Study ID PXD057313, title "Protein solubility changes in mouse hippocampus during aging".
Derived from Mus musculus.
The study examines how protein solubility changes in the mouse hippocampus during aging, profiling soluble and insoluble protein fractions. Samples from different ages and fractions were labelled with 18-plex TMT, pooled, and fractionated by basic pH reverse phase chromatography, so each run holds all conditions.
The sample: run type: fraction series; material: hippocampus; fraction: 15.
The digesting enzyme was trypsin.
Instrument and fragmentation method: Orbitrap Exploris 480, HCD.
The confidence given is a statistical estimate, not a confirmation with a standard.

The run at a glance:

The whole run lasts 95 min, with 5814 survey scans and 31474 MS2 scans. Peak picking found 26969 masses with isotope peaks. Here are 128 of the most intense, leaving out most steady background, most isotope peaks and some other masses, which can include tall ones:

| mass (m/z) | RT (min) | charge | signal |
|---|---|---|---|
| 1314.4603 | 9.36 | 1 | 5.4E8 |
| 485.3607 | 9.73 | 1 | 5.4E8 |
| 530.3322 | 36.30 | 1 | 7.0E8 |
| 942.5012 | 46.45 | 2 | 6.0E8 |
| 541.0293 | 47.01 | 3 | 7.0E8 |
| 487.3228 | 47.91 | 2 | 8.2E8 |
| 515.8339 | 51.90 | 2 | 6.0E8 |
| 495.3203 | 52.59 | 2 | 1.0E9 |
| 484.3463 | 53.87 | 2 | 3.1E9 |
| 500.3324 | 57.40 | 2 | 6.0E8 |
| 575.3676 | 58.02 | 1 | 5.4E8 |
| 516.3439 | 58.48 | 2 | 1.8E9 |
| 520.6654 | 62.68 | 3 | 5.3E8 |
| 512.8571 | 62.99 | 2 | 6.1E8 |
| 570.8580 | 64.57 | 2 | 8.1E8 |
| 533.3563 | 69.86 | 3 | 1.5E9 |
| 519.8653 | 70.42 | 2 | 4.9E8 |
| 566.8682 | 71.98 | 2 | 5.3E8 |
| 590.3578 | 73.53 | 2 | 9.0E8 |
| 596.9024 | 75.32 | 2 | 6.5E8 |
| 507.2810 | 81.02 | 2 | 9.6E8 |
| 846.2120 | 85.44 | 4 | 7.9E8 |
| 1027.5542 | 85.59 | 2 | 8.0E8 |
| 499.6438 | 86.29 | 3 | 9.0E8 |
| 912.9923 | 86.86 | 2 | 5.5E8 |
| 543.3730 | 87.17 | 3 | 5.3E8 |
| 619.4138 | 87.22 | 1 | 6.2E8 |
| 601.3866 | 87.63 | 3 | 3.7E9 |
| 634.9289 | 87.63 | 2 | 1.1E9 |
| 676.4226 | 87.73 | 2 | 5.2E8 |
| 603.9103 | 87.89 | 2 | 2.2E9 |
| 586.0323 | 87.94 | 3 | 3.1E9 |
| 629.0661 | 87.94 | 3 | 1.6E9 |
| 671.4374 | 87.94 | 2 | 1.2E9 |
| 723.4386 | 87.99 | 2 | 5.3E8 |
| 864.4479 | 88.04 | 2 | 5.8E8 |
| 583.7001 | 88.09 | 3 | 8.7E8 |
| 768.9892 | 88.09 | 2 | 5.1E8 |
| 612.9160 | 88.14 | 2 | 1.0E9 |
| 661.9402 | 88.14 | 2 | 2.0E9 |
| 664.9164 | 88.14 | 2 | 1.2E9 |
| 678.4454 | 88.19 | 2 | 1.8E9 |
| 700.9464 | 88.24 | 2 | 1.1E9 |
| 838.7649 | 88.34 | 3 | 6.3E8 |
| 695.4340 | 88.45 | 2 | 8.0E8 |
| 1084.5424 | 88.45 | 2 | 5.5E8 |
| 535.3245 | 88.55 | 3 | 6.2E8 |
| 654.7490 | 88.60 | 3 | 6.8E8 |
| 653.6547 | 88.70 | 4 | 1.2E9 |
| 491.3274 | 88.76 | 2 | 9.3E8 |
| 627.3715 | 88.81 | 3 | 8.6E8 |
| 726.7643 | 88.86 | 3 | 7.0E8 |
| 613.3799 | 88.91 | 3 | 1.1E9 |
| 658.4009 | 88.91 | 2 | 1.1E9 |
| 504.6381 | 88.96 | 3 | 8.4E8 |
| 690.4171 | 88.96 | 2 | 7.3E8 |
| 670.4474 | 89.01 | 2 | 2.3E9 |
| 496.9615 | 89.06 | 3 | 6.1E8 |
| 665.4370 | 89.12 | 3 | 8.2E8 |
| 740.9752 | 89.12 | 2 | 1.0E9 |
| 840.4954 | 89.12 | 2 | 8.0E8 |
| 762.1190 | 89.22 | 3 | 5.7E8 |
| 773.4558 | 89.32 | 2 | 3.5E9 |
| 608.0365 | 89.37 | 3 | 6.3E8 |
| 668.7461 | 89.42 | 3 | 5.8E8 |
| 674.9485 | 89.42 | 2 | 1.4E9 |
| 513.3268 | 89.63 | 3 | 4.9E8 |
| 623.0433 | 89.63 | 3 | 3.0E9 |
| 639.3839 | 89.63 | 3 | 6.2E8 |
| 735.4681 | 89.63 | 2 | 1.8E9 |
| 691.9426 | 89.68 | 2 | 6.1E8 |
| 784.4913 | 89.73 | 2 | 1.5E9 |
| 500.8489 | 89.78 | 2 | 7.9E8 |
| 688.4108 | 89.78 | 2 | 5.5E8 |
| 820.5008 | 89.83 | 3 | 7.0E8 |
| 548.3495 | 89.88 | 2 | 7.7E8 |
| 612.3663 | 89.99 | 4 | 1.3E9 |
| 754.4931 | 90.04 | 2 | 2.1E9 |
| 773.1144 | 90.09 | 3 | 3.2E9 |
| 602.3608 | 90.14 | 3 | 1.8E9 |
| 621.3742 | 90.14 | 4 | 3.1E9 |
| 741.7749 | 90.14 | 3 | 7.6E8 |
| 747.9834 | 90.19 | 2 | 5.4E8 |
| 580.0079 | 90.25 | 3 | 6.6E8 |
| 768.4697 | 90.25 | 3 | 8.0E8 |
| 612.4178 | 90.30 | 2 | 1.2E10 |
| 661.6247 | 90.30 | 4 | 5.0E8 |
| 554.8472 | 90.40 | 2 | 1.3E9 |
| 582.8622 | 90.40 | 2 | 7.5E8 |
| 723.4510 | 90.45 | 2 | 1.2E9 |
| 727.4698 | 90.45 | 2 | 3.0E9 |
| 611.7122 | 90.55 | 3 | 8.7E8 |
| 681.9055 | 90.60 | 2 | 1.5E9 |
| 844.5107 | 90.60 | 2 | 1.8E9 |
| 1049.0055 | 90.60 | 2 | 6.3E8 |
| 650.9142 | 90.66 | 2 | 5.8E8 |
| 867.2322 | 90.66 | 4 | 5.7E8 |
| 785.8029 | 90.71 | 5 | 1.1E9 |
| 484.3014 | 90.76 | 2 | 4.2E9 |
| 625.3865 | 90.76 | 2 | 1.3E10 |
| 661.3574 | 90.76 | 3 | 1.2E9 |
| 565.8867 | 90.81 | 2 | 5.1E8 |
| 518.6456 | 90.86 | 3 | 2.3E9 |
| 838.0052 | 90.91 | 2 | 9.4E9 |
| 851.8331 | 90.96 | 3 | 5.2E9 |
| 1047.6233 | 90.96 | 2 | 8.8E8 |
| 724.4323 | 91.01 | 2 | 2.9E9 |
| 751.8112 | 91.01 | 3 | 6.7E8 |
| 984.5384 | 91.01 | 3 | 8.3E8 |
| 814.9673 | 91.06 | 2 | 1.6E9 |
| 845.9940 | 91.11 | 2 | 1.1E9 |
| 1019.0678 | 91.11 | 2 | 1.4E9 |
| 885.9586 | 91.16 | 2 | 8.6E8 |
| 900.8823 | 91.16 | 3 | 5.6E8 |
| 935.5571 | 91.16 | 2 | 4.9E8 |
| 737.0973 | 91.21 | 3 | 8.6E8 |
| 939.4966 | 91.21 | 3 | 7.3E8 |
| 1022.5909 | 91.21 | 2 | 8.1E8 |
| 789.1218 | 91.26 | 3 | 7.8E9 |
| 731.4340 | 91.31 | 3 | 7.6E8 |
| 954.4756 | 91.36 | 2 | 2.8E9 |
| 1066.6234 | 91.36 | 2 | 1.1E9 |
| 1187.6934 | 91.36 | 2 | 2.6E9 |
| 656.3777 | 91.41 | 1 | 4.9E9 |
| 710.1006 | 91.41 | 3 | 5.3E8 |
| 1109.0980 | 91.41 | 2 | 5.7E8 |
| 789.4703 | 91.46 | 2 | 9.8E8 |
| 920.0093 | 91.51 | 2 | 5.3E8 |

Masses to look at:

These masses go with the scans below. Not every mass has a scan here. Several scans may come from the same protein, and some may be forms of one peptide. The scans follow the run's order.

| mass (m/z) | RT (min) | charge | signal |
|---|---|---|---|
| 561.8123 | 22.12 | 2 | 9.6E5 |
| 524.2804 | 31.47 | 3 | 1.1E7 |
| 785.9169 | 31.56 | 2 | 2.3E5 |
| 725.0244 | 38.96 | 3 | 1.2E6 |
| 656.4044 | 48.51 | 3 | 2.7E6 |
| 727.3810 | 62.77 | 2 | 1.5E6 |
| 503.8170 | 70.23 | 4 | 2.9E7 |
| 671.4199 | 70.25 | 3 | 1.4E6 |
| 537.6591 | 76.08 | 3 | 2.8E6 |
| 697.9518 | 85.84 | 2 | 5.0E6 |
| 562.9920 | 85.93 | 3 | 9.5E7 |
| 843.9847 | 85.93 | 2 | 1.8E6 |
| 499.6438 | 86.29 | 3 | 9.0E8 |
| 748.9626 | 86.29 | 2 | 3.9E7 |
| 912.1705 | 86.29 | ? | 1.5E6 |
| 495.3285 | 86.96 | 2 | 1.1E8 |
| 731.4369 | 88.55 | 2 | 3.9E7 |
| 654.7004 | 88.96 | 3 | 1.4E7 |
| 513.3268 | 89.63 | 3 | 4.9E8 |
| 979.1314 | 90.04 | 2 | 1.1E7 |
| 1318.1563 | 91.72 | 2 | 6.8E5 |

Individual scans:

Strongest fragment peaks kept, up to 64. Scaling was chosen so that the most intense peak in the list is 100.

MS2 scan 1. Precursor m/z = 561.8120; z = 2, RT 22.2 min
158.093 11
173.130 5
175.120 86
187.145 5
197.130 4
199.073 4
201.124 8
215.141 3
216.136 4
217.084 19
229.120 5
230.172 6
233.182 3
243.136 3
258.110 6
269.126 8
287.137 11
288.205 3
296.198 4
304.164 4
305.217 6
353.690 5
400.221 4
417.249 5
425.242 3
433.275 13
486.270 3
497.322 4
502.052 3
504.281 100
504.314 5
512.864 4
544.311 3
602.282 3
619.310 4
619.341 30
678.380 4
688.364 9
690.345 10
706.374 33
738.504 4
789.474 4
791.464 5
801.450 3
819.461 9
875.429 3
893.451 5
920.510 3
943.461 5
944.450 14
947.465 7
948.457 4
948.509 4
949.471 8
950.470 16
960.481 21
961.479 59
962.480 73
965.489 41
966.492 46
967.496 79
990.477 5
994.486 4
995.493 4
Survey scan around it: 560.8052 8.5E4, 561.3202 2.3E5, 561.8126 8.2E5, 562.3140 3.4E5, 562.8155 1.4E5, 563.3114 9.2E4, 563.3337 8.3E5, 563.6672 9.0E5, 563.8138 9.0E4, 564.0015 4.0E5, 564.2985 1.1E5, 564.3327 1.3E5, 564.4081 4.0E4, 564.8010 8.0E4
Interpretation: (+304.21)-QADSLER (0.99)
Fragment matches:
158.093 11 y(1)-17
173.130 5 ?
175.120 86 y(1)
187.145 5 ?
197.130 4 ?
199.073 4 ?
201.124 8 ?
215.141 3 ?
216.136 4 ?
217.084 19 ?
229.120 5 ?
230.172 6 ?
233.182 3 ?
243.136 3 ?
258.110 6 ?
269.126 8 ?
287.137 11 y(2)-17
288.205 3 ?
296.198 4 ?
304.164 4 y(2)
305.217 6 whole tag
353.690 5 ?
400.221 4 y(3)-17
417.249 5 y(3)
425.242 3 ?
433.275 13 b(1)
486.270 3 y(4)-18
497.322 4 ?
502.052 3 ?
504.281 100 y(4)
504.314 5 b(2)
512.864 4 ?
544.311 3 ?
602.282 3 y(5)-17
619.310 4 y(5)
619.341 30 b(3)
678.380 4 a(4)
688.364 9 b(4)-18
690.345 10 y(6)
706.374 33 b(4)
738.504 4 ?
789.474 4 ?
791.464 5 a(5)
801.450 3 b(5)-18
819.461 9 b(5)
875.429 3 ?
893.451 5 ?
920.510 3 a(6)
943.461 5 ?
944.450 14 ?
947.465 7 ?
948.457 4 ?
948.509 4 b(6)
949.471 8 ?
950.470 16 ?
960.481 21 ?
961.479 59 ?
962.480 73 ?
965.489 41 ?
966.492 46 ?
967.496 79 ?
990.477 5 ?
994.486 4 ?
995.493 4 ?

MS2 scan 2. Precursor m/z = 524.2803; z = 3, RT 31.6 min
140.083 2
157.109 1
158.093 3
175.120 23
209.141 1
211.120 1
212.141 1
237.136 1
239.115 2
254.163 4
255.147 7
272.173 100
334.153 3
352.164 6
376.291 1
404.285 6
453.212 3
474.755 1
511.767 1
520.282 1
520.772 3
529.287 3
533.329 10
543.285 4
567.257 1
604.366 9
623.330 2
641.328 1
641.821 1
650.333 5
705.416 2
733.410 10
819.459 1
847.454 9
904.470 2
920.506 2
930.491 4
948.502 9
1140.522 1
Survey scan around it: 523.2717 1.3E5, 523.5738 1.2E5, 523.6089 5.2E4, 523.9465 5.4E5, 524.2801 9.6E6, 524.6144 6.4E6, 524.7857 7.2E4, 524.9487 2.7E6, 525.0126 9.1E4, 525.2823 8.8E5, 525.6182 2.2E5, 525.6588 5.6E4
Interpretation: (+304.21)-VEAENTHVDPR (0.99)
Fragment matches:
140.083 2 ?
157.109 1 y(1)-18
158.093 3 y(1)-17
175.120 23 y(1)
209.141 1 internal HV-28
211.120 1 internal TH-28
212.141 1 ?
237.136 1 internal HV
239.115 2 internal TH
254.163 4 y(2)-18
255.147 7 y(2)-17
272.173 100 y(2)
334.153 3 ?
352.164 6 internal HVD
376.291 1 a(1)
404.285 6 b(1)
453.212 3 internal THVD
474.755 1 ?
511.767 1 ?
520.282 1 ?
520.772 3 ?
529.287 3 ?
533.329 10 b(2)
543.285 4 b(7)^2
567.257 1 ?
604.366 9 b(3)
623.330 2 y(5)
641.328 1 b(9)-18^2
641.821 1 b(9)-17^2
650.333 5 b(9)^2
705.416 2 a(4)
733.410 10 b(4)
819.459 1 a(5)
847.454 9 b(5)
904.470 2 ?
920.506 2 a(6)
930.491 4 b(6)-18
948.502 9 b(6)
1140.522 1 ?

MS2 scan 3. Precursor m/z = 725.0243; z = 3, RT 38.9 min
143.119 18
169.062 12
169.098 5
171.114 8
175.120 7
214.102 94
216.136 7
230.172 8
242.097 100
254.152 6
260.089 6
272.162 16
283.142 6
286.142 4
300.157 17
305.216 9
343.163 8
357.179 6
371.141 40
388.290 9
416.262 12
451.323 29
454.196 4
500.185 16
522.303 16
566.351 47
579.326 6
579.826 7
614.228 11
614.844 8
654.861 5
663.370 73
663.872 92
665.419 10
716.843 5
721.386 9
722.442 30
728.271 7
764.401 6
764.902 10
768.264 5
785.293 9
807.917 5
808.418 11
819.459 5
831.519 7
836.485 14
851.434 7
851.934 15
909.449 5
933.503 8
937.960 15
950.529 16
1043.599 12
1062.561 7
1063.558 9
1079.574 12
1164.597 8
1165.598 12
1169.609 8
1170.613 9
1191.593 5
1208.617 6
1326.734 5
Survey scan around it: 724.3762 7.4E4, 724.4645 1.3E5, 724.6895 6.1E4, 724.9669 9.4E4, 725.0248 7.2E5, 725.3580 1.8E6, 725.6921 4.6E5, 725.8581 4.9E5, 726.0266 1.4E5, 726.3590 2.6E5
Interpretation: (+42.01)-SGLGDSSSDPANPDSHK(+304.21)R (0.99)
Fragment matches:
143.119 18 ?
169.062 12 b(2)-18
169.098 5 ?
171.114 8 ?
175.120 7 y(1)
214.102 94 ?
216.136 7 ?
230.172 8 ?
242.097 100 ?
254.152 6 ?
260.089 6 internal GDS
272.162 16 a(3)
283.142 6 internal PAN
286.142 4 internal LGD
300.157 17 b(3)
305.216 9 whole tag
343.163 8 internal GLGD
357.179 6 b(4)
371.141 40 ?
388.290 9 ?
416.262 12 y(4)^2
451.323 29 ?
454.196 4 b(5)-18
500.185 16 ?
522.303 16 y(6)^2
566.351 47 ?
579.326 6 y(7)^2
579.826 7 y(7)^2+i
614.228 11 ?
614.844 8 y(8)^2
654.861 5 y(9)-17^2
663.370 73 y(9)^2
663.872 92 y(9)^2+i
665.419 10 ?
716.843 5 ?
721.386 9 ?
722.442 30 ?
728.271 7 ?
764.401 6 y(11)^2
764.902 10 y(11)^2+i
768.264 5 ?
785.293 9 ?
807.917 5 y(12)^2
808.418 11 ?
819.459 5 ?
831.519 7 y(4)
836.485 14 ?
851.434 7 y(13)^2
851.934 15 ?
909.449 5 ?
933.503 8 ?
937.960 15 ?
950.529 16 ?
1043.599 12 y(6)
1062.561 7 ?
1063.558 9 ?
1079.574 12 ?
1164.597 8 ?
1165.598 12 ?
1169.609 8 ?
1170.613 9 ?
1191.593 5 ?
1208.617 6 ?
1326.734 5 ?

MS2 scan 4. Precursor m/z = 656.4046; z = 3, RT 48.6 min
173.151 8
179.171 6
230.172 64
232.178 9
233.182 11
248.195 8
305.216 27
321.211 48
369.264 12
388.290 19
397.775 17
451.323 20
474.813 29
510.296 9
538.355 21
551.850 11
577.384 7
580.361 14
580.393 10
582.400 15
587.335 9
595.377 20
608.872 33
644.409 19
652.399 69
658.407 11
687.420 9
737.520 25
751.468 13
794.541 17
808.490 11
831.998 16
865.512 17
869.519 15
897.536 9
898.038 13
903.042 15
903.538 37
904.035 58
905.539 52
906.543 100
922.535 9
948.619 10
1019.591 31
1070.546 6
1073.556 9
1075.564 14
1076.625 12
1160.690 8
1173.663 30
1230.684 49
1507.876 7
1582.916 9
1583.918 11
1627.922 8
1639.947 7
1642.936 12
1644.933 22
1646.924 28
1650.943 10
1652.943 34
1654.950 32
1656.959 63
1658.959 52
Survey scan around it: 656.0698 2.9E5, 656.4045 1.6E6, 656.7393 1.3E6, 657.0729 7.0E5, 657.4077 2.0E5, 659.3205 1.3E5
Interpretation: (+304.21)-K(+304.21)GPGPGGGVGGSK(+304.21) (0.99)
Fragment matches:
173.151 8 ?
179.171 6 ?
230.172 64 ?
232.178 9 ?
233.182 11 ?
248.195 8 ?
305.216 27 whole tag
321.211 48 ?
369.264 12 b(1)^2
388.290 19 ?
397.775 17 b(2)^2
451.323 20 y(1)
474.813 29 b(4)^2
510.296 9 y(9)^2
538.355 21 y(2)
551.850 11 b(6)^2
577.384 7 ?
580.361 14 b(7)^2
580.393 10 ?
582.400 15 ?
587.335 9 y(11)^2
595.377 20 y(3)
608.872 33 b(8)^2
644.409 19 ?
652.399 69 y(4)
658.407 11 b(9)^2
687.420 9 ?
737.520 25 b(1)
751.468 13 y(5)
794.541 17 b(2)
808.490 11 y(6)
831.998 16 ?
865.512 17 y(7)
869.519 15 ?
897.536 9 ?
898.038 13 ?
903.042 15 ?
903.538 37 ?
904.035 58 ?
905.539 52 ?
906.543 100 ?
922.535 9 y(8)
948.619 10 b(4)
1019.591 31 y(9)
1070.546 6 ?
1073.556 9 ?
1075.564 14 ?
1076.625 12 ?
1160.690 8 ?
1173.663 30 y(11)
1230.684 49 y(12)
1507.876 7 ?
1582.916 9 ?
1583.918 11 ?
1627.922 8 ?
1639.947 7 ?
1642.936 12 ?
1644.933 22 ?
1646.924 28 ?
1650.943 10 ?
1652.943 34 ?
1654.950 32 ?
1656.959 63 ?
1658.959 52 ?

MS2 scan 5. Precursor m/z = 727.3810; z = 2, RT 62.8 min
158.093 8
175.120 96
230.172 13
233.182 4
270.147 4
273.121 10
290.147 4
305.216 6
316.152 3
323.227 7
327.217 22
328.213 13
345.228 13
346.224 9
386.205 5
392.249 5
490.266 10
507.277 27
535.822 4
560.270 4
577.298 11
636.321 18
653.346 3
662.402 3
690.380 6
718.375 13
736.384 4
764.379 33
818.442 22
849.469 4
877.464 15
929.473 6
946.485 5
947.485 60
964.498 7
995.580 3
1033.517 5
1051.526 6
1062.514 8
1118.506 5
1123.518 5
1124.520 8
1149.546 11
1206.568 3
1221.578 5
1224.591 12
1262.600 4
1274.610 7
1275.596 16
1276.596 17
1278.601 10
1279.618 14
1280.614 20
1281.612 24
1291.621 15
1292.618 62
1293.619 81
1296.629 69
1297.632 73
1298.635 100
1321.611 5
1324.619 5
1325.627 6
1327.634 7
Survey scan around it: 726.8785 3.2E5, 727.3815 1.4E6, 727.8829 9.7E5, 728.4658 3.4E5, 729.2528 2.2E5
Interpretation: (+304.21)-SDEQLSSLDR (0.99)
Fragment matches:
158.093 8 y(1)-17
175.120 96 y(1)
230.172 13 ?
233.182 4 ?
270.147 4 ?
273.121 10 y(2)-17
290.147 4 y(2)
305.216 6 whole tag
316.152 3 internal SLD
323.227 7 ?
327.217 22 ?
328.213 13 ?
345.228 13 ?
346.224 9 ?
386.205 5 y(3)-17
392.249 5 b(1)
490.266 10 y(4)
507.277 27 b(2)
535.822 4 ?
560.270 4 y(5)-17
577.298 11 y(5)
636.321 18 b(3)
653.346 3 ?
662.402 3 ?
690.380 6 y(6)
718.375 13 precursor-18^2
736.384 4 a(4)
764.379 33 b(4)
818.442 22 y(7)
849.469 4 a(5)
877.464 15 b(5)
929.473 6 y(8)-18
946.485 5 b(6)-18
947.485 60 y(8)
964.498 7 b(6)
995.580 3 ?
1033.517 5 b(7)-18
1051.526 6 b(7)
1062.514 8 y(9)
1118.506 5 ?
1123.518 5 ?
1124.520 8 ?
1149.546 11 ?
1206.568 3 ?
1221.578 5 ?
1224.591 12 ?
1262.600 4 ?
1274.610 7 ?
1275.596 16 ?
1276.596 17 ?
1278.601 10 ?
1279.618 14 ?
1280.614 20 ?
1281.612 24 ?
1291.621 15 ?
1292.618 62 ?
1293.619 81 ?
1296.629 69 ?
1297.632 73 ?
1298.635 100 ?
1321.611 5 ?
1324.619 5 ?
1325.627 6 ?
1327.634 7 ?

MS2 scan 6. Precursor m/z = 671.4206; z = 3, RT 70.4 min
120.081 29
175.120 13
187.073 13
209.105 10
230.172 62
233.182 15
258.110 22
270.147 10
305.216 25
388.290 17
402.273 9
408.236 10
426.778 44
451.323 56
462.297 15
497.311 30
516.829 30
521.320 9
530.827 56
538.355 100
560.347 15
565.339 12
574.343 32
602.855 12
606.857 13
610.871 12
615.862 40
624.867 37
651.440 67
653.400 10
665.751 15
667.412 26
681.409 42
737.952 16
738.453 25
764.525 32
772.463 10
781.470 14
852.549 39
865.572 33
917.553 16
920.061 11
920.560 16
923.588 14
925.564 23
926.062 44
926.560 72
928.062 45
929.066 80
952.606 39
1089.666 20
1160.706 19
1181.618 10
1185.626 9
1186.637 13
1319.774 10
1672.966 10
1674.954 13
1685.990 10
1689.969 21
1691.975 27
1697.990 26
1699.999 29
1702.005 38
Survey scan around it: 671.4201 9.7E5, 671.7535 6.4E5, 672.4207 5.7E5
Interpretation: (+304.21)-K(+304.21)DAHSTLLSK(+304.21) (0.99)
Fragment matches:
120.081 29 ?
175.120 13 ?
187.073 13 internal DA
209.105 10 internal AH
230.172 62 ?
233.182 15 ?
258.110 22 ?
270.147 10 ?
305.216 25 whole tag
388.290 17 ?
402.273 9 ?
408.236 10 ?
426.778 44 b(2)^2
451.323 56 y(1)
462.297 15 b(3)^2
497.311 30 ?
516.829 30 ?
521.320 9 ?
530.827 56 b(4)^2
538.355 100 y(2)
560.347 15 ?
565.339 12 b(5)-18^2
574.343 32 b(5)^2
602.855 12 ?
606.857 13 ?
610.871 12 ?
615.862 40 b(6)-18^2
624.867 37 b(6)^2
651.440 67 y(3)
653.400 10 ?
665.751 15 precursor-17^3
667.412 26 ?
681.409 42 b(7)^2
737.952 16 b(8)^2
738.453 25 b(8)^2+i
764.525 32 y(4)
772.463 10 b(9)-18^2
781.470 14 b(9)^2
852.549 39 b(2)
865.572 33 y(5)
917.553 16 ?
920.061 11 ?
920.560 16 ?
923.588 14 b(3)
925.564 23 ?
926.062 44 ?
926.560 72 ?
928.062 45 ?
929.066 80 ?
952.606 39 y(6)
1089.666 20 y(7)
1160.706 19 y(8)
1181.618 10 ?
1185.626 9 ?
1186.637 13 ?
1319.774 10 ?
1672.966 10 ?
1674.954 13 ?
1685.990 10 ?
1689.969 21 ?
1691.975 27 ?
1697.990 26 ?
1699.999 29 ?
1702.005 38 ?

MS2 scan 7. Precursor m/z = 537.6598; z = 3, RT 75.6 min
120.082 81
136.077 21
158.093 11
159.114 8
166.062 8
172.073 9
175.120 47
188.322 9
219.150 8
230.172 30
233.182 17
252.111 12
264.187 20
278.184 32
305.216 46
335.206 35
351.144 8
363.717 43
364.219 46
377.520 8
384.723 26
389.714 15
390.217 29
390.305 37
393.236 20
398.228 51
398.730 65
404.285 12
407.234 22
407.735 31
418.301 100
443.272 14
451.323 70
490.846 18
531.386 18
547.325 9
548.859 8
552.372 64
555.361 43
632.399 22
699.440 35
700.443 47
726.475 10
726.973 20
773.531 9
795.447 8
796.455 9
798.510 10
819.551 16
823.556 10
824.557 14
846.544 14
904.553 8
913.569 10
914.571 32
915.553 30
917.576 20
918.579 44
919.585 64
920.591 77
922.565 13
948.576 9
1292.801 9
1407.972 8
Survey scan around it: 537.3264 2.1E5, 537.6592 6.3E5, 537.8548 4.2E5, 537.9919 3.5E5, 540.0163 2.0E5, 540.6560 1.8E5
Interpretation: (+304.21)-IHNGSVFTK(+304.21) (0.99)
Fragment matches:
120.082 81 imm. F
136.077 21 ?
158.093 11 ?
159.114 8 ?
166.062 8 ?
172.073 9 ?
175.120 47 ?
188.322 9 ?
219.150 8 ?
230.172 30 ?
233.182 17 ?
252.111 12 ?
264.187 20 ?
278.184 32 b(2)^2
305.216 46 whole tag
335.206 35 b(3)^2
351.144 8 ?
363.717 43 b(4)^2
364.219 46 ?
377.520 8 ?
384.723 26 ?
389.714 15 ?
390.217 29 ?
390.305 37 a(1)
393.236 20 ?
398.228 51 b(5)-18^2
398.730 65 ?
404.285 12 ?
407.234 22 b(5)^2
407.735 31 ?
418.301 100 b(1)
443.272 14 y(5)^2
451.323 70 y(1)
490.846 18 ?
531.386 18 ?
547.325 9 ?
548.859 8 ?
552.372 64 y(2)
555.361 43 b(2)
632.399 22 ?
699.440 35 y(3)
700.443 47 ?
726.475 10 ?
726.973 20 ?
773.531 9 ?
795.447 8 b(5)-18
796.455 9 ?
798.510 10 y(4)
819.551 16 ?
823.556 10 ?
824.557 14 ?
846.544 14 ?
904.553 8 ?
913.569 10 ?
914.571 32 ?
915.553 30 ?
917.576 20 ?
918.579 44 ?
919.585 64 ?
920.591 77 ?
922.565 13 ?
948.576 9 ?
1292.801 9 ?
1407.972 8 ?

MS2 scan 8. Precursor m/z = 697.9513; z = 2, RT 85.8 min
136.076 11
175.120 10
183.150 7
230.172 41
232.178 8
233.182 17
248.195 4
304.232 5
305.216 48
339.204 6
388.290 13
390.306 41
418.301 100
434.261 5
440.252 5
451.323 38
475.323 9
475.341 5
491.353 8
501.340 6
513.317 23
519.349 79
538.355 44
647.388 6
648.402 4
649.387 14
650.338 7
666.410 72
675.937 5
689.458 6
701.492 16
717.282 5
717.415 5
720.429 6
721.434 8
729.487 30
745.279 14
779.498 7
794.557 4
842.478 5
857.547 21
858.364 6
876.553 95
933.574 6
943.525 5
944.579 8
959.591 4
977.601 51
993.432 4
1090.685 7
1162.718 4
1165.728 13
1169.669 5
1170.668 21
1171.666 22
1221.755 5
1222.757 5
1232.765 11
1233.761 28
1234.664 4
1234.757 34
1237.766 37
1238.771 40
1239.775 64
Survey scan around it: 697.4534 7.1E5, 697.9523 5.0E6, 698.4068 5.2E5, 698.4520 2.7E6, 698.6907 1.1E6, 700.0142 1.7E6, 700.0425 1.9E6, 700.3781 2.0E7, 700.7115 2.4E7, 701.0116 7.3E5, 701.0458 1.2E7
Interpretation: (+304.21)-ITPIQSK(+304.21) (0.99)
Fragment matches:
136.076 11 ?
175.120 10 ?
183.150 7 ?
230.172 41 ?
232.178 8 ?
233.182 17 ?
248.195 4 ?
304.232 5 ?
305.216 48 whole tag
339.204 6 internal PIQ
388.290 13 ?
390.306 41 a(1)
418.301 100 b(1)
434.261 5 ?
440.252 5 internal TPIQ
451.323 38 y(1)
475.323 9 ?
475.341 5 ?
491.353 8 a(2)
501.340 6 b(2)-18
513.317 23 ?
519.349 79 b(2)
538.355 44 y(2)
647.388 6 ?
648.402 4 y(3)-18
649.387 14 y(3)-17
650.338 7 ?
666.410 72 y(3)
675.937 5 ?
689.458 6 ?
701.492 16 a(4)
717.282 5 ?
717.415 5 ?
720.429 6 ?
721.434 8 ?
729.487 30 b(4)
745.279 14 ?
779.498 7 y(4)
794.557 4 ?
842.478 5 ?
857.547 21 b(5)
858.364 6 ?
876.553 95 y(5)
933.574 6 ?
943.525 5 ?
944.579 8 b(6)
959.591 4 y(6)-18
977.601 51 y(6)
993.432 4 ?
1090.685 7 ?
1162.718 4 ?
1165.728 13 ?
1169.669 5 ?
1170.668 21 ?
1171.666 22 ?
1221.755 5 ?
1222.757 5 ?
1232.765 11 ?
1233.761 28 ?
1234.664 4 ?
1234.757 34 ?
1237.766 37 ?
1238.771 40 ?
1239.775 64 ?

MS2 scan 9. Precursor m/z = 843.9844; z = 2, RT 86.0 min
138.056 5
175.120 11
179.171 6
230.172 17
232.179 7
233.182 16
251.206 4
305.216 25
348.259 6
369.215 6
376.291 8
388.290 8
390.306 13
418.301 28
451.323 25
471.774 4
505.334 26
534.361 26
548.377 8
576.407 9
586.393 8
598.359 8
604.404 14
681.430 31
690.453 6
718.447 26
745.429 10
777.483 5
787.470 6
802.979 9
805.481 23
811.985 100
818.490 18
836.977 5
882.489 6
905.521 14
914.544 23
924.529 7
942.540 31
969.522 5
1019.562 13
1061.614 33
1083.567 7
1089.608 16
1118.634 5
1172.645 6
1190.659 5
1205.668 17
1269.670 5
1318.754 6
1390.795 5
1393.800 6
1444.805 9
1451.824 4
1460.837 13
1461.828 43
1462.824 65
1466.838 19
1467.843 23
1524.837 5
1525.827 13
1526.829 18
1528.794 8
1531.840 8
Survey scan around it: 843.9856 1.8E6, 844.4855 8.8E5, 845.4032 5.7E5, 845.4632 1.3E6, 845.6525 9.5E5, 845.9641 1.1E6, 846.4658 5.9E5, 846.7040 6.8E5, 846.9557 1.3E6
Interpretation: (+304.21)-LSVNSHFM(+15.99)K(+304.21) (0.99)
Fragment matches:
138.056 5 ?
175.120 11 ?
179.171 6 ?
230.172 17 ?
232.179 7 ?
233.182 16 ?
251.206 4 ?
305.216 25 whole tag
348.259 6 ?
369.215 6 ?
376.291 8 ?
388.290 8 ?
390.306 13 a(1)
418.301 28 b(1)
451.323 25 y(1)
471.774 4 b(6)^2
505.334 26 b(2)
534.361 26 y(2)-64
548.377 8 ?
576.407 9 a(3)
586.393 8 b(3)-18
598.359 8 y(2)
604.404 14 b(3)
681.430 31 y(3)-64
690.453 6 a(4)
718.447 26 b(4)
745.429 10 y(3)
777.483 5 a(5)
787.470 6 b(5)-18
802.979 9 ?
805.481 23 b(5)
811.985 100 precursor-64^2
818.490 18 y(4)-64
836.977 5 ?
882.489 6 y(4)
905.521 14 y(5)-64
914.544 23 a(6)
924.529 7 b(6)-18
942.540 31 b(6)
969.522 5 y(5)
1019.562 13 y(6)-64
1061.614 33 a(7)
1083.567 7 y(6)
1089.608 16 b(7)
1118.634 5 y(7)-64
1172.645 6 b(8)-64
1190.659 5 ?
1205.668 17 y(8)-64
1269.670 5 y(8)
1318.754 6 ?
1390.795 5 ?
1393.800 6 ?
1444.805 9 ?
1451.824 4 ?
1460.837 13 ?
1461.828 43 ?
1462.824 65 ?
1466.838 19 ?
1467.843 23 ?
1524.837 5 ?
1525.827 13 ?
1526.829 18 ?
1528.794 8 ?
1531.840 8 ?

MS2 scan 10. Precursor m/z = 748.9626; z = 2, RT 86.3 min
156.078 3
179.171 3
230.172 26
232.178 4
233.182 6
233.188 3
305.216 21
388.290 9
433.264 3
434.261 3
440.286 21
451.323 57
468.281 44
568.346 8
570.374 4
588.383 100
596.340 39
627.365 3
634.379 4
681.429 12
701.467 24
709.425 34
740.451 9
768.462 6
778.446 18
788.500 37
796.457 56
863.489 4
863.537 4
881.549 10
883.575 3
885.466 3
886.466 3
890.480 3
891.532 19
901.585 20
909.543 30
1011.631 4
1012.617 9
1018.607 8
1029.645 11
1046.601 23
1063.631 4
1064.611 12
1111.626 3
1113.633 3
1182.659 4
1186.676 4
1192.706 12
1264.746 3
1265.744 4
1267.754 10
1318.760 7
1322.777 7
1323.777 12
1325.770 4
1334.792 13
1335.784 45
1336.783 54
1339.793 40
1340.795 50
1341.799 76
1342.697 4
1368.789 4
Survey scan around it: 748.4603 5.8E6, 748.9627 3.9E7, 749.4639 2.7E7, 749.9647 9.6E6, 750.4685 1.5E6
Interpretation: (+304.21)-YQLSIHK(+304.21) (0.99)
Fragment matches:
156.078 3 ?
179.171 3 ?
230.172 26 ?
232.178 4 ?
233.182 6 ?
233.188 3 ?
305.216 21 whole tag
388.290 9 ?
433.264 3 ?
434.261 3 ?
440.286 21 a(1)
451.323 57 y(1)
468.281 44 b(1)
568.346 8 a(2)
570.374 4 y(2)-18
588.383 100 y(2)
596.340 39 b(2)
627.365 3 ?
634.379 4 ?
681.429 12 a(3)
701.467 24 y(3)
709.425 34 b(3)
740.451 9 precursor-17^2
768.462 6 a(4)
778.446 18 b(4)-18
788.500 37 y(4)
796.457 56 b(4)
863.489 4 ?
863.537 4 ?
881.549 10 a(5)
883.575 3 y(5)-18
885.466 3 ?
886.466 3 ?
890.480 3 ?
891.532 19 b(5)-18
901.585 20 y(5)
909.543 30 b(5)
1011.631 4 y(6)-18
1012.617 9 y(6)-17
1018.607 8 a(6)
1029.645 11 y(6)
1046.601 23 b(6)
1063.631 4 ?
1064.611 12 ?
1111.626 3 ?
1113.633 3 ?
1182.659 4 ?
1186.676 4 ?
1192.706 12 ?
1264.746 3 ?
1265.744 4 ?
1267.754 10 ?
1318.760 7 ?
1322.777 7 ?
1323.777 12 ?
1325.770 4 ?
1334.792 13 ?
1335.784 45 ?
1336.783 54 ?
1339.793 40 ?
1340.795 50 ?
1341.799 76 ?
1342.697 4 ?
1368.789 4 ?

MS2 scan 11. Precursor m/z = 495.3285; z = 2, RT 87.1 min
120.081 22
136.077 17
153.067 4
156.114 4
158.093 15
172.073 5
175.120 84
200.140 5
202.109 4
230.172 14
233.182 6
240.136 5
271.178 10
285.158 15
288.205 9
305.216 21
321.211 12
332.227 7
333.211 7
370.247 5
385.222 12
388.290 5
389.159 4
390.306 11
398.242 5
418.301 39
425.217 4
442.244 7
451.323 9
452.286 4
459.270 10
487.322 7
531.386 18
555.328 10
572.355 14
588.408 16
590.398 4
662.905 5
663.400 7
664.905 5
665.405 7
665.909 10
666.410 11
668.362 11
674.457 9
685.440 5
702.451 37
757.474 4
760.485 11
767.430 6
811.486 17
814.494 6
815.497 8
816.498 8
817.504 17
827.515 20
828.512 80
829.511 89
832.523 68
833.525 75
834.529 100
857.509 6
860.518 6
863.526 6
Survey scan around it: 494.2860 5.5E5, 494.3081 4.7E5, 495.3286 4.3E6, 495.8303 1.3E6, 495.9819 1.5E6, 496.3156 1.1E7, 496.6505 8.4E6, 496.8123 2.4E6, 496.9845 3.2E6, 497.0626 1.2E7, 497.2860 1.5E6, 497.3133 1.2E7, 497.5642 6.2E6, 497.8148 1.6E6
Interpretation: (+304.21)-LLGLGGR (0.80)
Fragment matches:
120.081 22 ?
136.077 17 ?
153.067 4 ?
156.114 4 ?
158.093 15 y(1)-17
172.073 5 ?
175.120 84 y(1)
200.140 5 ?
202.109 4 ?
230.172 14 ?
233.182 6 ?
240.136 5 ?
271.178 10 ?
285.158 15 internal GLGG
288.205 9 ?
305.216 21 whole tag
321.211 12 ?
332.227 7 ?
333.211 7 ?
370.247 5 ?
385.222 12 y(4)-17
388.290 5 ?
389.159 4 ?
390.306 11 a(1)
398.242 5 ?
418.301 39 b(1)
425.217 4 ?
442.244 7 y(5)-17
451.323 9 ?
452.286 4 ?
459.270 10 y(5)
487.322 7 ?
531.386 18 b(2)
555.328 10 y(6)-17
572.355 14 y(6)
588.408 16 b(3)
590.398 4 ?
662.905 5 ?
663.400 7 ?
664.905 5 ?
665.405 7 ?
665.909 10 ?
666.410 11 ?
668.362 11 ?
674.457 9 ?
685.440 5 ?
702.451 37 ?
757.474 4 ?
760.485 11 ?
767.430 6 ?
811.486 17 ?
814.494 6 ?
815.497 8 ?
816.498 8 ?
817.504 17 ?
827.515 20 ?
828.512 80 ?
829.511 89 ?
832.523 68 ?
833.525 75 ?
834.529 100 ?
857.509 6 ?
860.518 6 ?
863.526 6 ?

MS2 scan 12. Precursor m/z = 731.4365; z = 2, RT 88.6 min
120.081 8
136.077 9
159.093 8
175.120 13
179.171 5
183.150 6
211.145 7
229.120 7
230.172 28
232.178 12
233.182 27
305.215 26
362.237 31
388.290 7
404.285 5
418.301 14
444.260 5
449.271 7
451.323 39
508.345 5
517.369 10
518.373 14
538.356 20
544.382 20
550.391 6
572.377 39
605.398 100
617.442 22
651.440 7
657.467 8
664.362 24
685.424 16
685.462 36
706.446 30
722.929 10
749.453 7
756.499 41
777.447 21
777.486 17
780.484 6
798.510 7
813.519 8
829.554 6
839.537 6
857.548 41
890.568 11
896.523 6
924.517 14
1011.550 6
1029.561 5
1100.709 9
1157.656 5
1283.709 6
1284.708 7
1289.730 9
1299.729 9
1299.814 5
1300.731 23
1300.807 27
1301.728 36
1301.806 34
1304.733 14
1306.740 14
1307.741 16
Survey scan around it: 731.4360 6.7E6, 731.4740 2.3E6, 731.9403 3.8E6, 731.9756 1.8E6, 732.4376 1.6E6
Interpretation: (+304.21)-GSTNLFSK(+304.21) (0.90) / (+304.21)-GASGSIFSK(+304.21) (0.10)
Different peptides fit this precursor.
Fragment matches for the leading candidate:
120.081 8 imm. F
136.077 9 ?
159.093 8 ?
175.120 13 ?
179.171 5 ?
183.150 6 ?
211.145 7 ?
229.120 7 ?
230.172 28 ?
232.178 12 ?
233.182 27 ?
305.215 26 whole tag
362.237 31 b(1)
388.290 7 ?
404.285 5 ?
418.301 14 ?
444.260 5 ?
449.271 7 b(2)
451.323 39 y(1)
508.345 5 ?
517.369 10 ?
518.373 14 ?
538.356 20 y(2)
544.382 20 ?
550.391 6 ?
572.377 39 ?
605.398 100 ?
617.442 22 ?
651.440 7 ?
657.467 8 ?
664.362 24 b(4)
685.424 16 y(3)
685.462 36 ?
706.446 30 ?
722.929 10 precursor-17^2
749.453 7 a(5)
756.499 41 ?
777.447 21 b(5)
777.486 17 ?
780.484 6 ?
798.510 7 y(4)
813.519 8 ?
829.554 6 ?
839.537 6 ?
857.548 41 ?
890.568 11 ?
896.523 6 a(6)
924.517 14 b(6)
1011.550 6 b(7)
1029.561 5 ?
1100.709 9 ?
1157.656 5 ?
1283.709 6 ?
1284.708 7 ?
1289.730 9 ?
1299.729 9 ?
1299.814 5 ?
1300.731 23 ?
1300.807 27 ?
1301.728 36 ?
1301.806 34 ?
1304.733 14 ?
1306.740 14 ?
1307.741 16 ?

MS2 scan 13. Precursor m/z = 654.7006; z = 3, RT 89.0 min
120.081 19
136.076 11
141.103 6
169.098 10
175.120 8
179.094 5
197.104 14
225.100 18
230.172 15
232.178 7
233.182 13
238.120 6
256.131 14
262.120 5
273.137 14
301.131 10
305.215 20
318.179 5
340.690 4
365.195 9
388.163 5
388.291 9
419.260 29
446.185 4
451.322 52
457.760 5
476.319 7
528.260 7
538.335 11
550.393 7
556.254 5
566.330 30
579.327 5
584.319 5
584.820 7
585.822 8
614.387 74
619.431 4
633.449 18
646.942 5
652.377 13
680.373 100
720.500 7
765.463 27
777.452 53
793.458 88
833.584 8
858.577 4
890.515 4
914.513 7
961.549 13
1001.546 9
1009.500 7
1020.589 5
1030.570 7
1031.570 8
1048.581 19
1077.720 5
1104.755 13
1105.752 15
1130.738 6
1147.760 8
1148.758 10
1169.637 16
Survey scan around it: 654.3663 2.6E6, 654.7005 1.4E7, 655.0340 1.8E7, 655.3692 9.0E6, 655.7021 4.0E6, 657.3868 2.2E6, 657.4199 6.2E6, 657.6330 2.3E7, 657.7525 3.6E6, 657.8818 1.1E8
Interpretation: (+304.21)-NFNLPASHYYK(+304.21) (0.99)
Fragment matches:
120.081 19 imm. F
136.076 11 imm. Y
141.103 6 internal PA-28
169.098 10 internal PA
175.120 8 ?
179.094 5 ?
197.104 14 internal SH-28
225.100 18 internal SH
230.172 15 ?
232.178 7 ?
233.182 13 ?
238.120 6 internal PAS-18
256.131 14 internal PAS
262.120 5 internal FN
273.137 14 internal HY-28
301.131 10 internal HY
305.215 20 whole tag
318.179 5 ?
340.690 4 ?
365.195 9 ?
388.163 5 internal SHY
388.291 9 ?
419.260 29 b(1)
446.185 4 ?
451.322 52 y(1)
457.760 5 y(4)^2
476.319 7 ?
528.260 7 ?
538.335 11 a(2)
550.393 7 ?
556.254 5 internal PASHY
566.330 30 b(2)
579.327 5 ?
584.319 5 b(8)-18^2
584.820 7 b(8)-18^2+i
585.822 8 ?
614.387 74 y(2)
619.431 4 ?
633.449 18 ?
646.942 5 ?
652.377 13 a(3)
680.373 100 b(3)
720.500 7 ?
765.463 27 a(4)
777.452 53 y(3)
793.458 88 b(4)
833.584 8 ?
858.577 4 ?
890.515 4 b(5)
914.513 7 y(4)
961.549 13 b(6)
1001.546 9 y(5)
1009.500 7 ?
1020.589 5 a(7)
1030.570 7 b(7)-18
1031.570 8 b(7)-18+i
1048.581 19 b(7)
1077.720 5 ?
1104.755 13 ?
1105.752 15 ?
1130.738 6 ?
1147.760 8 ?
1148.758 10 ?
1169.637 16 y(7)

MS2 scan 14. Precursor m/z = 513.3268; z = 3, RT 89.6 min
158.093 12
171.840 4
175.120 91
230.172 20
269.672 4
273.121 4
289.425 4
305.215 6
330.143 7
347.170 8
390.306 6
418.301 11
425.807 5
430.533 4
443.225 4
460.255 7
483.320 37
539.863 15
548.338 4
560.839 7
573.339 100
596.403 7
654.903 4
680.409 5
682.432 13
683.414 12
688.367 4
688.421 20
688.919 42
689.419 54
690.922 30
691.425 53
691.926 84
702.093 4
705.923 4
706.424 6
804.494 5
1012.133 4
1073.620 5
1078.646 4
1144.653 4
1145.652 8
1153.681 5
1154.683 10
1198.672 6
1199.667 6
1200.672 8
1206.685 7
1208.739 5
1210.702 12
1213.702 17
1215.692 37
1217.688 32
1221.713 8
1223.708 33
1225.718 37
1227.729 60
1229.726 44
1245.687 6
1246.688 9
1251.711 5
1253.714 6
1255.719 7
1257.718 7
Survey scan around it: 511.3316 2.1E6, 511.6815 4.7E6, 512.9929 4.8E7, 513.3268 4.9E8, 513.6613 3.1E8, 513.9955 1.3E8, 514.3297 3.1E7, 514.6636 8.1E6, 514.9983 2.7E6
Interpretation: (+304.21)-IK(+304.21)DILGDR (0.99)
Fragment matches:
158.093 12 y(1)-17
171.840 4 ?
175.120 91 y(1)
230.172 20 ?
269.672 4 ?
273.121 4 y(2)-17
289.425 4 ?
305.215 6 whole tag
330.143 7 y(3)-17
347.170 8 y(3)
390.306 6 a(1)
418.301 11 b(1)
425.807 5 b(2)^2
430.533 4 ?
443.225 4 y(4)-17
460.255 7 y(4)
483.320 37 b(3)^2
539.863 15 b(4)^2
548.338 4 ?
560.839 7 y(7)^2
573.339 100 y(5)
596.403 7 b(5)^2
654.903 4 ?
680.409 5 ?
682.432 13 b(7)^2
683.414 12 ?
688.367 4 y(6)
688.421 20 ?
688.919 42 ?
689.419 54 ?
690.922 30 ?
691.425 53 ?
691.926 84 ?
702.093 4 ?
705.923 4 ?
706.424 6 ?
804.494 5 ?
1012.133 4 ?
1073.620 5 ?
1078.646 4 ?
1144.653 4 ?
1145.652 8 ?
1153.681 5 ?
1154.683 10 ?
1198.672 6 ?
1199.667 6 ?
1200.672 8 ?
1206.685 7 ?
1208.739 5 ?
1210.702 12 ?
1213.702 17 ?
1215.692 37 ?
1217.688 32 ?
1221.713 8 ?
1223.708 33 ?
1225.718 37 ?
1227.729 60 ?
1229.726 44 ?
1245.687 6 ?
1246.688 9 ?
1251.711 5 ?
1253.714 6 ?
1255.719 7 ?
1257.718 7 ?

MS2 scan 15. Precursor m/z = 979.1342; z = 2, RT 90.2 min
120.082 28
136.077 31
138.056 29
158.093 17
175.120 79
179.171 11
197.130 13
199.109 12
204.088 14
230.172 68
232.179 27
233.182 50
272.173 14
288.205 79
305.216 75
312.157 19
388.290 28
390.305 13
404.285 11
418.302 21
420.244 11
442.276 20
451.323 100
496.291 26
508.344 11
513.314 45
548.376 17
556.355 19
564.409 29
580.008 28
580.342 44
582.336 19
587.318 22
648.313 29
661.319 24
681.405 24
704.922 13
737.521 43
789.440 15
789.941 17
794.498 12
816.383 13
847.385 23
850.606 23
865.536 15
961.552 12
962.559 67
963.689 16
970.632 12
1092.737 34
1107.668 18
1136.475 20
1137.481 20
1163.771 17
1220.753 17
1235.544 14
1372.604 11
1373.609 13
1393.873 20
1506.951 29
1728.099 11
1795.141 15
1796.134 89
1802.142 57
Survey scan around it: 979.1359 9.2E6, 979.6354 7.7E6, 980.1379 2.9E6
Interpretation: (+304.21)-K(+304.21)LLEATELK(+304.21) (0.99)
Fragment matches:
120.082 28 ?
136.077 31 ?
138.056 29 ?
158.093 17 ?
175.120 79 ?
179.171 11 ?
197.130 13 ?
199.109 12 ?
204.088 14 ?
230.172 68 ?
232.179 27 ?
233.182 50 ?
272.173 14 ?
288.205 79 ?
305.216 75 whole tag
312.157 19 ?
388.290 28 ?
390.305 13 ?
404.285 11 ?
418.302 21 ?
420.244 11 ?
442.276 20 ?
451.323 100 y(1)
496.291 26 ?
508.344 11 ?
513.314 45 ?
548.376 17 ?
556.355 19 ?
564.409 29 y(2)
580.008 28 ?
580.342 44 ?
582.336 19 ?
587.318 22 ?
648.313 29 ?
661.319 24 ?
681.405 24 ?
704.922 13 ?
737.521 43 b(1)
789.440 15 ?
789.941 17 ?
794.498 12 y(4)
816.383 13 ?
847.385 23 ?
850.606 23 b(2)
865.536 15 y(5)
961.552 12 ?
962.559 67 ?
963.689 16 b(3)
970.632 12 precursor-17^2
1092.737 34 b(4)
1107.668 18 y(7)
1136.475 20 ?
1137.481 20 ?
1163.771 17 b(5)
1220.753 17 y(8)
1235.544 14 ?
1372.604 11 ?
1373.609 13 ?
1393.873 20 b(7)
1506.951 29 b(8)
1728.099 11 ?
1795.141 15 ?
1796.134 89 ?
1802.142 57 ?

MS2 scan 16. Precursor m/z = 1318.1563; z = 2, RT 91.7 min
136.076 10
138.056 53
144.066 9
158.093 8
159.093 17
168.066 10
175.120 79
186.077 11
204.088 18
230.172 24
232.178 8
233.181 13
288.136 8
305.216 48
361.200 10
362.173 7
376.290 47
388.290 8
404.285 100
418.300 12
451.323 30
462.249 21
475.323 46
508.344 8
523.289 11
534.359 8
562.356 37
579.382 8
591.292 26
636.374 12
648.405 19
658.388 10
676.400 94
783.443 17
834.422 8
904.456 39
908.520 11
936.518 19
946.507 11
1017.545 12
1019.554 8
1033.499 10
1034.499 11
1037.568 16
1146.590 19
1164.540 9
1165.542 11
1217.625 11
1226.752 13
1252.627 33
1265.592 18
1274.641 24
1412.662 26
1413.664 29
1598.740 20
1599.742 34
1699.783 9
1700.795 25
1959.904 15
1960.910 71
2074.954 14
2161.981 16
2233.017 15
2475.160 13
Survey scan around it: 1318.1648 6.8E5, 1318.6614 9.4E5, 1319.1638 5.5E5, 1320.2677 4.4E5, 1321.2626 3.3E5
Interpretation: (+304.21)-VASNPYTWFTMEALEETWR (0.99)
Fragment matches:
136.076 10 imm. Y
138.056 53 ?
144.066 9 ?
158.093 8 y(1)-17
159.093 17 imm. W
168.066 10 ?
175.120 79 y(1)
186.077 11 ?
204.088 18 ?
230.172 24 ?
232.178 8 ?
233.181 13 ?
288.136 8 internal TW
305.216 48 whole tag
361.200 10 y(2)
362.173 7 internal PYT
376.290 47 a(1)
388.290 8 ?
404.285 100 b(1)
418.300 12 ?
451.323 30 ?
462.249 21 y(3)
475.323 46 b(2)
508.344 8 ?
523.289 11 ?
534.359 8 a(3)
562.356 37 b(3)
579.382 8 ?
591.292 26 y(4)
636.374 12 ?
648.405 19 a(4)
658.388 10 b(4)-18
676.400 94 b(4)
783.443 17 ?
834.422 8 ?
904.456 39 y(7)
908.520 11 a(6)
936.518 19 b(6)
946.507 11 ?
1017.545 12 ?
1019.554 8 b(7)-18
1033.499 10 y(8)
1034.499 11 y(8)+i
1037.568 16 b(7)
1146.590 19 ?
1164.540 9 y(9)
1165.542 11 y(9)+i
1217.625 11 ?
1226.752 13 ?
1252.627 33 ?
1265.592 18 y(10)
1274.641 24 ?
1412.662 26 y(11)
1413.664 29 y(11)+i
1598.740 20 y(12)
1599.742 34 y(12)+i
1699.783 9 y(13)
1700.795 25 ?
1959.904 15 y(15)
1960.910 71 ?
2074.954 14 ?
2161.981 16 ?
2233.017 15 ?
2475.160 13 ?

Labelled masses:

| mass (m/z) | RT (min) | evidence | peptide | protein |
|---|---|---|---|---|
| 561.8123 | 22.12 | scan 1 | (+304.21)-QADSLER | Rabep1 |
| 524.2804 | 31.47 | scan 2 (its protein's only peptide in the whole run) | (+304.21)-VEAENTHVDPR | Cdh10 (rests on one peptide) |
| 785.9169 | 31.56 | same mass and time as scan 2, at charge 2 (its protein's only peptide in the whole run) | (+304.21)-VEAENTHVDPR | Cdh10 (rests on one peptide) |
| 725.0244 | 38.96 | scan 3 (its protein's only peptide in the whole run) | (+42.01)-SGLGDSSSDPANPDSHK(+304.21)R | Ncoa1 (rests on one peptide) |
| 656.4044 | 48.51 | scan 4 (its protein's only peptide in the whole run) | (+304.21)-K(+304.21)GPGPGGGVGGSK(+304.21) | Agfg2 (rests on one peptide) |
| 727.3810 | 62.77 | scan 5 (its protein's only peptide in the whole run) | (+304.21)-SDEQLSSLDR | Rapgef1 (rests on one peptide) |
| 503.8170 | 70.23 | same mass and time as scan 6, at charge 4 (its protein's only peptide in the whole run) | (+304.21)-K(+304.21)DAHSTLLSK(+304.21) | Nipsnap1 (rests on one peptide) |
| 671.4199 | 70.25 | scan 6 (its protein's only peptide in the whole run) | (+304.21)-K(+304.21)DAHSTLLSK(+304.21) | Nipsnap1 (rests on one peptide) |
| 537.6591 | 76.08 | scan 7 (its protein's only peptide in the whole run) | (+304.21)-IHNGSVFTK(+304.21) | Brcc3dc (or a close relative) (rests on one peptide) |
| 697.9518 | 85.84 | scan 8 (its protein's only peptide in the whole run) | (+304.21)-ITPIQSK(+304.21) | Ak4 (rests on one peptide) |
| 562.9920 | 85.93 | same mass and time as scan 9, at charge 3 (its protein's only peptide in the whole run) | (+304.21)-LSVNSHFM(+15.99)K(+304.21) | Ndufab1 (rests on one peptide) |
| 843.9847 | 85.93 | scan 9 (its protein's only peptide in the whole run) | (+304.21)-LSVNSHFM(+15.99)K(+304.21) | Ndufab1 (rests on one peptide) |
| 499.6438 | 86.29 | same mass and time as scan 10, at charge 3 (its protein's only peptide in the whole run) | (+304.21)-YQLSIHK(+304.21) | Atp1a1 (rests on one peptide) |
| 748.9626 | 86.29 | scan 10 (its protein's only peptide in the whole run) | (+304.21)-YQLSIHK(+304.21) | Atp1a1 (rests on one peptide) |
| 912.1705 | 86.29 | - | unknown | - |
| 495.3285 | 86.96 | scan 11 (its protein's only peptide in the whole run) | (+304.21)-LLGLGGR (uncertain) | Tmem70, if the peptide is right (rests on one peptide) |
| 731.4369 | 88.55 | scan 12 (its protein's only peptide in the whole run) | (+304.21)-GSTNLFSK(+304.21) | Mark3 (rests on one peptide) |
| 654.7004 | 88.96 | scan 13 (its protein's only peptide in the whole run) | (+304.21)-NFNLPASHYYK(+304.21) | Ksr2 (rests on one peptide) |
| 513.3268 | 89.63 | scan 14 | (+304.21)-IK(+304.21)DILGDR | Maob |
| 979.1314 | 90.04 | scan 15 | (+304.21)-K(+304.21)LLEATELK(+304.21) | Sptan1 |
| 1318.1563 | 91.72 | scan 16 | (+304.21)-VASNPYTWFTMEALEETWR | Sptan1 |

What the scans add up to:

- Scans 15 and 16: 2 peptides of Spectrin alpha chain, non-erythrocytic 1 (Sptan1, P16546). These scans cover residues 662-670 and 2162-2180 of its 2472 residues.